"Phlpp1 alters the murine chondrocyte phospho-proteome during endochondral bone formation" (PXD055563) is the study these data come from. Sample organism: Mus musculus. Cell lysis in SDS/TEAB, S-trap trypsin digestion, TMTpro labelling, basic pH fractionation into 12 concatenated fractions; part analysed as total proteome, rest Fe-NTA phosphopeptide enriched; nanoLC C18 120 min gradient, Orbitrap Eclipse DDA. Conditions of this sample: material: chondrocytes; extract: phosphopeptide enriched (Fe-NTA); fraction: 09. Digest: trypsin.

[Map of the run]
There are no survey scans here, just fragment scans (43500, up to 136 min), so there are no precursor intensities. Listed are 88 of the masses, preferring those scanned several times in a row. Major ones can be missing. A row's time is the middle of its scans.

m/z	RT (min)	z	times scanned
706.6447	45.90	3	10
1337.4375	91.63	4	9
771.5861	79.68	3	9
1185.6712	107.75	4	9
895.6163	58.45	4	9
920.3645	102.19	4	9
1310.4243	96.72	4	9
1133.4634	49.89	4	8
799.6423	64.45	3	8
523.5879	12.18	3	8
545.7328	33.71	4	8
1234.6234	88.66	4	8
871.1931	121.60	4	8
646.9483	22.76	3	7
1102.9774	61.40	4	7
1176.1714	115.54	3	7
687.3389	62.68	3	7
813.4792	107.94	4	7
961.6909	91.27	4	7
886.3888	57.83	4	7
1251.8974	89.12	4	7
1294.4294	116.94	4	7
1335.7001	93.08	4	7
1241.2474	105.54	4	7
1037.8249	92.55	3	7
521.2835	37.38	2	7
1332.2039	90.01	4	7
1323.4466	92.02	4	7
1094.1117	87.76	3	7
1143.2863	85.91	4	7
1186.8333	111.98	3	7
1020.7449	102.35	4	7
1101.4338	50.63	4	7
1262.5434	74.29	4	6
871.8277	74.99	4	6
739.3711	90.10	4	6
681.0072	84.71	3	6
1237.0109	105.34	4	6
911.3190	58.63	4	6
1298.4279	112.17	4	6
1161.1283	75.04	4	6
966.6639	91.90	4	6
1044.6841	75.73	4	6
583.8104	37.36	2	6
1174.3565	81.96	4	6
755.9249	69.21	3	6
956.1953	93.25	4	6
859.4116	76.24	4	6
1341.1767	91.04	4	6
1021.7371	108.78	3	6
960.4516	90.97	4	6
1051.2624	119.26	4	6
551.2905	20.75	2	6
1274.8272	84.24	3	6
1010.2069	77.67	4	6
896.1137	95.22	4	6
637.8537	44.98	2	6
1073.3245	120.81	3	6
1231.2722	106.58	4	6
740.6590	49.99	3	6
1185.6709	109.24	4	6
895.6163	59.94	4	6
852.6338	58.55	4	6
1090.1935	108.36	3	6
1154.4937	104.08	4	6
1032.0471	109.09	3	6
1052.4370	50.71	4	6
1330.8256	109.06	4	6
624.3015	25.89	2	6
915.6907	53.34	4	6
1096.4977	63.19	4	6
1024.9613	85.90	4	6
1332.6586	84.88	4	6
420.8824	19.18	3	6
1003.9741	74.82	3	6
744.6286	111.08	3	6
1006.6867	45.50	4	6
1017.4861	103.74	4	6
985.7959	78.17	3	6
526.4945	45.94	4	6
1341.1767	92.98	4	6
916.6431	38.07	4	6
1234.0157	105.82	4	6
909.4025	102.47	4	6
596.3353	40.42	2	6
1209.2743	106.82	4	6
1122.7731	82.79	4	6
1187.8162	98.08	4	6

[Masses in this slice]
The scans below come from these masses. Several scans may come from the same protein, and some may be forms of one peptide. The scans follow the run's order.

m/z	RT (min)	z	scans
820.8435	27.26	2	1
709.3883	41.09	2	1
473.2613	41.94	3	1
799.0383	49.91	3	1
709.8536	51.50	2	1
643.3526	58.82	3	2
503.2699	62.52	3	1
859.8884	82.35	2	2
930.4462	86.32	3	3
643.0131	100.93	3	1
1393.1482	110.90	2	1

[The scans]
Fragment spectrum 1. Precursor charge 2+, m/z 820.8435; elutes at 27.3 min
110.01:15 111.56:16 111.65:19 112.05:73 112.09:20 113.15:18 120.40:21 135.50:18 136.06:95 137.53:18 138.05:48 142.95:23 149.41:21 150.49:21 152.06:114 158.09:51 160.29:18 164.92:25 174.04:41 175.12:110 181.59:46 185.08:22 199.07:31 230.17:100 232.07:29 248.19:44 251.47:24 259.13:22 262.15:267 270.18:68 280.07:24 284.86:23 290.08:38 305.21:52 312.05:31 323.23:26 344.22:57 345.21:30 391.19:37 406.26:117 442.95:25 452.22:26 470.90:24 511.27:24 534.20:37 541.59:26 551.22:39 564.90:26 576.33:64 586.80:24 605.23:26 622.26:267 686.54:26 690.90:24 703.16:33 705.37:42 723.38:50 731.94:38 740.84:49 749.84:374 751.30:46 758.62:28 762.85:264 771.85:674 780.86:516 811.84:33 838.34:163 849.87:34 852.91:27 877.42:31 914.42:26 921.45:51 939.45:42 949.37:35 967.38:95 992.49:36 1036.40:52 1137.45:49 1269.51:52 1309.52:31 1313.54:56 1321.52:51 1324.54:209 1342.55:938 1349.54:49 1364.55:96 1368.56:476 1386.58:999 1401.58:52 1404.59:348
Matched peaks: Imm-R-NH3 = 112.09 | y1-NH3 = 158.09 | y1 = 175.12 | y2 = 262.15 | cleaved tag = 305.21 | y3 = 391.19 | b1 = 406.26 | y4-NH3 = 534.20 | y4 = 551.22 | b3-H3PO4 = 576.33 | y5-NH3 = 605.23 | y5 = 622.26 | b4-H3PO4 = 705.37 | y6 = 751.30 | prec-H3PO4^2+ = 771.85 | prec-H2O^2+ = 811.84 | y7 = 838.34 | b6-H3PO4 = 921.45 | y8-H2O = 949.37 | y8 = 967.38 | b7-H3PO4 = 992.49 | y9-H3PO4 = 1036.40 | y10-H3PO4 = 1137.45
Sequence: [TMTpro]-TTS[Phospho]ESEAC[Carbamidomethyl]ESR [highly likely]; or [TMTpro]-TT[Phospho]SESEAC[Carbamidomethyl]ESR [less likely]
From: Nucleolar MIF4G domain-containing protein 1 (Nom1, Q3UFM5)

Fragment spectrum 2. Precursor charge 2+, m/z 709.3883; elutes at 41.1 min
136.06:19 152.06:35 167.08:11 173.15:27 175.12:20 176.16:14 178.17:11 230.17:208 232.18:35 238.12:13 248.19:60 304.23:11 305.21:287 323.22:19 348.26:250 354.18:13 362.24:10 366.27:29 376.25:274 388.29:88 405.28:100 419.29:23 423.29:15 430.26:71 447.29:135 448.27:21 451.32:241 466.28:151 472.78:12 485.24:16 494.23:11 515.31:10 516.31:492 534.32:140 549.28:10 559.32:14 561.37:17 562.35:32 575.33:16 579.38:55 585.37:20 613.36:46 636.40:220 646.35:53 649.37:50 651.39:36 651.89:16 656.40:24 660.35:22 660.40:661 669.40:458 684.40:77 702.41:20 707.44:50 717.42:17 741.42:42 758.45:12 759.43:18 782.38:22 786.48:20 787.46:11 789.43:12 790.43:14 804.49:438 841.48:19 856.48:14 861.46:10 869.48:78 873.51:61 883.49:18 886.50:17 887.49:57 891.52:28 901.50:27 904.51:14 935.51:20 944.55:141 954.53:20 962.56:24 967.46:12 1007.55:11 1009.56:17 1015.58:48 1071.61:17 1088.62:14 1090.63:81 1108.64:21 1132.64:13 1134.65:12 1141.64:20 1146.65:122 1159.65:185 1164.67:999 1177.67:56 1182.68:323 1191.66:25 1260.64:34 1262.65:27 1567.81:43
Matched peaks: cleaved tag = 305.21 | a1 = 348.26 | internal PAGQ = 354.18 | b1 = 376.25 | a2 = 419.29 | b2 = 447.29 | y1 = 451.32 | y7-H3PO4^2+ = 472.78 | b3-H3PO4 = 516.31 | y2-H2O = 561.37 | y2-NH3 = 562.35 | y2 = 579.38 | b4-H3PO4 = 613.36 | y3 = 636.40 | prec-H3PO4^2+ = 660.40 | b5-H3PO4 = 684.40 | y4 = 707.44 | b6-H3PO4 = 741.42 | b5 = 782.38 | y5-NH3 = 787.46 | y5 = 804.49 | b7-H3PO4 = 869.48 | y6-H3PO4 = 873.51 | y7-H3PO4 = 944.55 | b7 = 967.46
Sequence: [TMTpro]-AAS[Phospho]PAGQK[TMTpro] [almost certain]
From: Centromere protein C (Cenpc, P49452)

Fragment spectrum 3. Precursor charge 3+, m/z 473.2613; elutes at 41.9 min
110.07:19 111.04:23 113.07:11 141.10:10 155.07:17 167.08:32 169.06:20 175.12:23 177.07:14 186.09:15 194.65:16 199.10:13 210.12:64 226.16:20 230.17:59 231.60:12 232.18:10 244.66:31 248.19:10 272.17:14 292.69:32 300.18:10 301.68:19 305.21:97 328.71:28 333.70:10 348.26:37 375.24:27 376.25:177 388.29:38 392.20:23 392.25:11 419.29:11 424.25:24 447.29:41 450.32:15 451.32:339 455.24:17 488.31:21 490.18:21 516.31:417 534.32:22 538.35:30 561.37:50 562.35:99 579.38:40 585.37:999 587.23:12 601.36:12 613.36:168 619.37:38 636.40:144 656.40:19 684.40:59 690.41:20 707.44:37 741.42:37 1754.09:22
The same neutral mass as scan 2, at another charge. Recurring here: scan 2's b1, b2, y1, y2, y3 and y4.
Matched peaks: internal GQ = 186.09 | y1^2+ = 226.16 | cleaved tag = 305.21 | a1 = 348.26 | b1 = 376.25 | a2 = 419.29 | b2 = 447.29 | y1 = 451.32 | b3-H3PO4 = 516.31 | y2-H2O = 561.37 | y2-NH3 = 562.35 | y2 = 579.38 | b4-H3PO4 = 613.36 | y3-NH3 = 619.37 | y3 = 636.40 | b5-H3PO4 = 684.40 | y4-NH3 = 690.41 | y4 = 707.44 | b6-H3PO4 = 741.42
Sequence: [TMTpro]-AAS[Phospho]PAGQK[TMTpro] [almost certain]
From: Centromere protein C (Cenpc, P49452)

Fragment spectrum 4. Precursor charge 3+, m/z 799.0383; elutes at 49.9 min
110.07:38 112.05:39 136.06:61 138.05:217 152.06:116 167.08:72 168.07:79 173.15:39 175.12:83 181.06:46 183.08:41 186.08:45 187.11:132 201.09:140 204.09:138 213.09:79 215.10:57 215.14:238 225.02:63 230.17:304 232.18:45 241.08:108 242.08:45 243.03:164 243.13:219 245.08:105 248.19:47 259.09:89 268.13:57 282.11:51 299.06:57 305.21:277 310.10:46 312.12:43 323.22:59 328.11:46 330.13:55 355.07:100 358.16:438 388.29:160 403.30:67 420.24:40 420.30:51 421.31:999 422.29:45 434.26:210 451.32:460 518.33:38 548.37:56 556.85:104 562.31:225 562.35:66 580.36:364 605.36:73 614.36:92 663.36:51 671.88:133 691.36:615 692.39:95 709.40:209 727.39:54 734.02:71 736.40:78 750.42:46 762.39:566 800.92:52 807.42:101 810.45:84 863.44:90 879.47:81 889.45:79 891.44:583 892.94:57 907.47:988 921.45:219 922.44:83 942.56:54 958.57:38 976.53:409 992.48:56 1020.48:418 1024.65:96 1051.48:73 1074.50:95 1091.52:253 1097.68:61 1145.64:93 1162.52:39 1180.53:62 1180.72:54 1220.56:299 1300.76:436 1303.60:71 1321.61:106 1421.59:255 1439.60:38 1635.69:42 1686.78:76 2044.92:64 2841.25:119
Matched peaks: cleaved tag = 305.21 | internal EAE-H2O = 312.12 | internal EAE = 330.13 | b1 = 434.26 | y1 = 451.32 | b2 = 562.31 | y2-H2O = 562.35 | y2 = 580.36 | a3 = 663.36 | b3 = 691.36 | y3 = 709.40 | b4 = 762.39 | y4 = 810.45 | a5 = 863.44 | y5-H3PO4 = 879.47 | b5 = 891.44 | y6-H3PO4 = 976.53 | a6 = 992.48 | b6 = 1020.48 | y6 = 1074.50 | b7 = 1091.52 | b8 = 1220.56 | b9-H2O = 1303.60 | b9 = 1321.61
Sequence: [TMTpro]-EQEAEEAETPS[Phospho]TEEK[TMTpro] [almost certain]
From: m7GpppX diphosphatase (Dcps, Q9DAR7)

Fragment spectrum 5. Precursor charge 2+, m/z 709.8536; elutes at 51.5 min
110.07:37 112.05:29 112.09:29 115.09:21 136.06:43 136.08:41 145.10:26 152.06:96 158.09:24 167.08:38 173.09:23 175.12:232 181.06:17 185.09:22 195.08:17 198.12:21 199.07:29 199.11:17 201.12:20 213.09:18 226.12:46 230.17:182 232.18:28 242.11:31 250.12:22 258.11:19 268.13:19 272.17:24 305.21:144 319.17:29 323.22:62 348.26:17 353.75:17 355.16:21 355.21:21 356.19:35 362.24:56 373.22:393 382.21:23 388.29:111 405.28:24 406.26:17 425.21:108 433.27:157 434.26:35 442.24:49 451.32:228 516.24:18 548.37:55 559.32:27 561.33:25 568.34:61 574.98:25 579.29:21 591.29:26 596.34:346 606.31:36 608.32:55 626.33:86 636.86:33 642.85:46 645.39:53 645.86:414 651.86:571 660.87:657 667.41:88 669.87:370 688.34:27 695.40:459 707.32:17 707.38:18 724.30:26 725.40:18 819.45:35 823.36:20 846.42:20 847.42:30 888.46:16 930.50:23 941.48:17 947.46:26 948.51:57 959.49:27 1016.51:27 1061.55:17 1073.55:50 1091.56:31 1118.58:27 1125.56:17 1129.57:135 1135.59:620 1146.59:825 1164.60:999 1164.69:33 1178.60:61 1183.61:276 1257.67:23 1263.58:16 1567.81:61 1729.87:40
Matched peaks: Imm-R-NH3 = 112.09 | Imm-Y = 136.08 | y1-NH3 = 158.09 | y1 = 175.12 | cleaved tag = 305.21 | y3-H2O = 355.21 | y3-NH3 = 356.19 | b1 = 362.24 | y3 = 373.22 | a2 = 405.28 | b2 = 433.27 | y4-H3PO4 = 442.24 | a3 = 568.34 | b3 = 596.34 | y6-H3PO4 = 626.33 | prec-H3PO4^2+ = 660.87 | a4 = 667.41 | b4 = 695.40 | y6 = 724.30 | y7-H3PO4 = 725.40 | y7 = 823.36 | y8-H3PO4 = 888.46 | b7-H3PO4 = 948.51 | y9-H3PO4 = 959.49
Sequence: [TMTpro]-GAYVPSS[Phospho]PTR [highly likely]
From: WD repeat domain phosphoinositide-interacting protein 2 (Wipi2, Q80W47)

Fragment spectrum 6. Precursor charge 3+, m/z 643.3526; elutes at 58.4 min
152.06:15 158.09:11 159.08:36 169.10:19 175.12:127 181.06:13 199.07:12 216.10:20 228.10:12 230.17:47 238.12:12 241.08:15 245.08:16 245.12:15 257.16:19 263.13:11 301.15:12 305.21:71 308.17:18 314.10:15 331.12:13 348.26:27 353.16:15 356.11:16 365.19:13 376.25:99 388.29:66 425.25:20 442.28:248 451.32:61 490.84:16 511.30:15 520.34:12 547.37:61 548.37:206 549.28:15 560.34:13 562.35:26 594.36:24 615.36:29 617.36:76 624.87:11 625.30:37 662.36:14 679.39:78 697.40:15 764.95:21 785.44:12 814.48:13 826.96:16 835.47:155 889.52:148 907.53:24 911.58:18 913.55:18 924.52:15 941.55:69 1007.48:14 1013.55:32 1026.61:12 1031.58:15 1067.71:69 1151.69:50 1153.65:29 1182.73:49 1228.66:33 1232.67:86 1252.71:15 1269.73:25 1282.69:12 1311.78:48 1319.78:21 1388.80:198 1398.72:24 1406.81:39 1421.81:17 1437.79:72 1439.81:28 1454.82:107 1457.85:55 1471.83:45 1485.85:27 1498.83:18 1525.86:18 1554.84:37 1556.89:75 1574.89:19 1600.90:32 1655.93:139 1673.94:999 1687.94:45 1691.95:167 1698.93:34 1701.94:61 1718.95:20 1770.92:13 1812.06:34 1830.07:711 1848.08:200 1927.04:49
Matched peaks: y1-NH3 = 158.09 | y1 = 175.12 | y2-NH3 = 257.16 | cleaved tag = 305.21 | a1 = 348.26 | b1 = 376.25 | y4-NH3 = 425.25 | y4 = 442.28 | y5-H3PO4 = 511.30 | b3 = 560.34 | b4 = 617.36 | b10^2+ = 624.87 | y7-H3PO4 = 679.39 | b6 = 785.44 | y9-H3PO4 = 889.52 | a7 = 913.55 | b7-NH3 = 924.52 | b7 = 941.55 | b9 = 1151.69 | b11 = 1319.78 | b12-H3PO4 = 1388.80 | y15-H3PO4 = 1454.82 | b13-H3PO4 = 1485.85 | b14-H3PO4 = 1556.89
Sequence: [TMTpro]-APSGPARPLPAS[Phospho]PAVR [almost certain]
From: Disintegrin and metalloproteinase domain-containing protein 12 (Adam12, Q61824)

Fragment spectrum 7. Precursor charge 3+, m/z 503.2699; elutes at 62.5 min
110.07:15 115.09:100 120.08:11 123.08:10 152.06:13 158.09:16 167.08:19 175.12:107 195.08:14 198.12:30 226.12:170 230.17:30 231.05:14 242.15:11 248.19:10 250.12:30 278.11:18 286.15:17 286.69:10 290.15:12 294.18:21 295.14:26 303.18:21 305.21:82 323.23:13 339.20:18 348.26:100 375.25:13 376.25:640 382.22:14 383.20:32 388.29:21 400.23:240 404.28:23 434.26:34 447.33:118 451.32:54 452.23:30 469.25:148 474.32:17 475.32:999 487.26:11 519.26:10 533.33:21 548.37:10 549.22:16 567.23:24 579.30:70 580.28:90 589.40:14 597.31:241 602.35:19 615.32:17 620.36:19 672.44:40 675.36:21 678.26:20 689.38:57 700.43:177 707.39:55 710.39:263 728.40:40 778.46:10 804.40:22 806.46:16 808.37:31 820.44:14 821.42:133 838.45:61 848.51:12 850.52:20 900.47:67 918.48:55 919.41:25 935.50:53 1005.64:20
Matched peaks: y1-NH3 = 158.09 | y1 = 175.12 | internal PQ-CO = 198.12 | internal PQ = 226.12 | internal QL = 242.15 | y2-NH3 = 286.15 | y2 = 303.18 | cleaved tag = 305.21 | internal PQL = 339.20 | a1 = 348.26 | b1 = 376.25 | y3-H2O = 382.22 | y3-NH3 = 383.20 | y3 = 400.23 | a2 = 447.33 | y4-H3PO4 = 469.25 | b2 = 475.32 | y4-H2O = 549.22 | y4 = 567.23 | y5-H3PO4 = 597.31 | a4 = 672.44 | y5-NH3 = 678.26 | b4 = 700.43 | y6-H3PO4 = 710.39 | y6 = 808.37 | y7-H3PO4 = 838.45 | y7-NH3 = 919.41 | y8-H3PO4 = 935.50
Sequence: [TMTpro]-AVPQLQS[Phospho]PQR [almost certain]
From: Disintegrin and metalloproteinase domain-containing protein 12 (Adam12, Q61824)

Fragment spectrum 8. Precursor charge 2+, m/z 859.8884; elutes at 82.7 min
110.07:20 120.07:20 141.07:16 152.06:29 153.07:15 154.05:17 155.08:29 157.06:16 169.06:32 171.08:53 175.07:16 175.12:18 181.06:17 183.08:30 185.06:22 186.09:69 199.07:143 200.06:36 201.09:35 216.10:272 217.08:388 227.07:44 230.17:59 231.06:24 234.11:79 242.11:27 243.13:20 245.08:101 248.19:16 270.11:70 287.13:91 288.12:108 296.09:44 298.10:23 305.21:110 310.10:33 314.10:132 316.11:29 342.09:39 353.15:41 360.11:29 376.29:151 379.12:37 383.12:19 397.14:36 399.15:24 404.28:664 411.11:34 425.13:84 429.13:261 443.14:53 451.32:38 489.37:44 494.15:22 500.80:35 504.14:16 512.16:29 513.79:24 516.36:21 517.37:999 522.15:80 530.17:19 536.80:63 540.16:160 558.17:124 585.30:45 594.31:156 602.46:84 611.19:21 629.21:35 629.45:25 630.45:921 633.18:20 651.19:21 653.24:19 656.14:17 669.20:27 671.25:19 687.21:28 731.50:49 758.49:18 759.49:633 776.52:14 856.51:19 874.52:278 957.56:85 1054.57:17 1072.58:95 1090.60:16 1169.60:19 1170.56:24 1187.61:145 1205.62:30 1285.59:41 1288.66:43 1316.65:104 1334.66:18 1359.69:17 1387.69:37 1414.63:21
Matched peaks: y1 = 120.07 | internal EA-H2O = 183.08 | internal AN = 186.09 | internal EA = 201.09 | y2-H2O = 216.10 | y2-NH3 = 217.08 | internal ED-H2O = 227.07 | internal DD = 231.06 | y2 = 234.11 | internal IE = 243.13 | internal ED = 245.08 | y3-H2O = 287.13 | y3-NH3 = 288.12 | internal DEA-H2O = 298.10 | cleaved tag = 305.21 | internal DEA = 316.11 | a1 = 376.29 | b1 = 404.28 | a2 = 489.37 | b2 = 517.37 | a3 = 602.46 | b3 = 630.45 | a4 = 731.50 | b4 = 759.49 | b5-H2O = 856.51 | b5 = 874.52 | b6-H3PO4 = 957.56 | b7-H3PO4 = 1072.58 | b7 = 1170.56 | b8-H3PO4 = 1187.61 | b8 = 1285.59 | b9-H3PO4 = 1316.65 | b10-H3PO4 = 1387.69 | b9 = 1414.63
Sequence: [TMTpro]-VLIEDT[Phospho]DDEANT [almost certain]
From: Solute carrier family 53 member 1 (Xpr1, Q9Z0U0)

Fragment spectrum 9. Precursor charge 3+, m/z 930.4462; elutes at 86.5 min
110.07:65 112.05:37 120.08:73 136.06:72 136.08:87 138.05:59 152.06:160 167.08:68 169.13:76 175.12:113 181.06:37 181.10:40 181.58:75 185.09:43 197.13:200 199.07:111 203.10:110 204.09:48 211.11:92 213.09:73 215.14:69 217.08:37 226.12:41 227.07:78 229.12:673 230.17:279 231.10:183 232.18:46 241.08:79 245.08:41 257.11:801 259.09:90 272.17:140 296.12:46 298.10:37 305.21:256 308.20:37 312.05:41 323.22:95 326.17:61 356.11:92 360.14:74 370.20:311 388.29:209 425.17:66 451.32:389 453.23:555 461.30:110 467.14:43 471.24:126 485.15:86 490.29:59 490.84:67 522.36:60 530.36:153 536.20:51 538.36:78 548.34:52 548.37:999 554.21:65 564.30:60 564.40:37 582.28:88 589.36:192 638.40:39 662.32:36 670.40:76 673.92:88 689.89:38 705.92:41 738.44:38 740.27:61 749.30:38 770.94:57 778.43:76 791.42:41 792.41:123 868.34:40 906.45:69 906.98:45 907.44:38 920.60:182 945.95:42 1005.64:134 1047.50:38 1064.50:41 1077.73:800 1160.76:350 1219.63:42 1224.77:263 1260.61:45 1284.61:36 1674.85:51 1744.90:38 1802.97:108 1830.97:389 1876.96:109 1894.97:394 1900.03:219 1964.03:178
Matched peaks: no ion series assigned
Sequence: no reliable match

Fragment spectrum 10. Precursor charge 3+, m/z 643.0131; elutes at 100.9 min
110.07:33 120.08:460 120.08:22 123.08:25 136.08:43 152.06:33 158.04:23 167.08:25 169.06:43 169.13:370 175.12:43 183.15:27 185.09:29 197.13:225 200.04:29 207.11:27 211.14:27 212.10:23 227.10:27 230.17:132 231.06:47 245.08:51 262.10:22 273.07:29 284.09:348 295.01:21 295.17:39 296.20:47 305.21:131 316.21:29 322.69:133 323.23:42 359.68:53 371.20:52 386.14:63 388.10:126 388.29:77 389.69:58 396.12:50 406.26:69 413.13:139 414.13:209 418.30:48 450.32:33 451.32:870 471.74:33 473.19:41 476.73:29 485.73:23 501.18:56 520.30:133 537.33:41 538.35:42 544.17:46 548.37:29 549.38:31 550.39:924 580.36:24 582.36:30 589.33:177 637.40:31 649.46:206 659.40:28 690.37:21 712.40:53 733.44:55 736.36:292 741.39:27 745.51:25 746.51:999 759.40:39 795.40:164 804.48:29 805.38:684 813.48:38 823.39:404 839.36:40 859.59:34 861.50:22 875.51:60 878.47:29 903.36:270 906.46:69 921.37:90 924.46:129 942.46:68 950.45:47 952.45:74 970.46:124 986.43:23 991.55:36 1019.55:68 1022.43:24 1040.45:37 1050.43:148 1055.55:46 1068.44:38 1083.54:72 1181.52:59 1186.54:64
Matched peaks: Imm-F = 120.08 | internal PV-CO = 169.13 | internal LP-CO = 183.15 | internal PV = 197.13 | internal LP = 211.14 | internal PVV = 296.20 | cleaved tag = 305.21 | b1 = 406.26 | y1 = 451.32 | b2 = 520.30 | y2 = 550.39 | b3-H3PO4 = 589.33 | y3 = 649.46 | y10-H3PO4^2+ = 712.40 | b4-H3PO4 = 736.36 | y4 = 746.51 | b5-H3PO4 = 823.39 | y5 = 859.59 | b5-H2O = 903.36 | b5 = 921.37 | b6-H3PO4 = 970.46 | a6 = 1040.45 | b6-H2O = 1050.43 | b6 = 1068.44 | b7-H3PO4 = 1083.54 | b7 = 1181.52
Sequence: [TMTpro]-TNS[Phospho]M[Oxidation]SFLPVVK[TMTpro] [almost certain]
From: Nesprin-2 (Syne2, Q6ZWQ0)

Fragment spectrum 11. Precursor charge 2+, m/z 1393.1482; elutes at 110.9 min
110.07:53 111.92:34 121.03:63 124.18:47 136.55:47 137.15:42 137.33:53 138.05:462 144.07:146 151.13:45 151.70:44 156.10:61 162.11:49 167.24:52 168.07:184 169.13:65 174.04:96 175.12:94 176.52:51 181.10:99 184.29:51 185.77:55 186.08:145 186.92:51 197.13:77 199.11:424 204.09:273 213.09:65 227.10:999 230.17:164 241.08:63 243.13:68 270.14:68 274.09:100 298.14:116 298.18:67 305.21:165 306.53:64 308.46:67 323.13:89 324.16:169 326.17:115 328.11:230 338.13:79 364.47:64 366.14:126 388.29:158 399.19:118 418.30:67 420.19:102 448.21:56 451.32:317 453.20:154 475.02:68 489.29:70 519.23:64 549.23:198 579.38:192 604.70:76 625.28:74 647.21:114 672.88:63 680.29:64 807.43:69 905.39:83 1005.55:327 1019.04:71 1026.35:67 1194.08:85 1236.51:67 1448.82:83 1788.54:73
Matched peaks: no ion series assigned
Sequence: unidentified

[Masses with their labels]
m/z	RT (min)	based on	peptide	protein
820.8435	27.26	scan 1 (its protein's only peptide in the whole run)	[TMTpro]-TTS[Phospho]ESEAC[Carbamidomethyl]ESR (site uncertain)	Nom1 (rests on one peptide)
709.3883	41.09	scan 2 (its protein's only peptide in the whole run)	[TMTpro]-AAS[Phospho]PAGQK[TMTpro]	Cenpc (rests on one peptide)
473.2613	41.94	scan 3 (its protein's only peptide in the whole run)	[TMTpro]-AAS[Phospho]PAGQK[TMTpro]	Cenpc (rests on one peptide)
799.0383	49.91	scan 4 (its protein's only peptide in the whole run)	[TMTpro]-EQEAEEAETPS[Phospho]TEEK[TMTpro]	Dcps (rests on one peptide)
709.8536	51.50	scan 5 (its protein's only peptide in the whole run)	[TMTpro]-GAYVPSS[Phospho]PTR	Wipi2 (rests on one peptide)
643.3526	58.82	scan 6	[TMTpro]-APSGPARPLPAS[Phospho]PAVR	Adam12
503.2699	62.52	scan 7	[TMTpro]-AVPQLQS[Phospho]PQR	Adam12
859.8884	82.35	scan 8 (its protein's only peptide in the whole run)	[TMTpro]-VLIEDT[Phospho]DDEANT	Xpr1 (rests on one peptide)
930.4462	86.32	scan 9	unassigned	-
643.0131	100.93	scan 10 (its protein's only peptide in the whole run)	[TMTpro]-TNS[Phospho]M[Oxidation]SFLPVVK[TMTpro]	Syne2 (rests on one peptide)
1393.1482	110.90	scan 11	unassigned	-

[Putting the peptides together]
- Scans 6 and 7: 2 peptides of Disintegrin and metalloproteinase domain-containing protein 12 (Adam12, Q61824). These scans cover residues 804-813 and 824-839 of its 903 residues.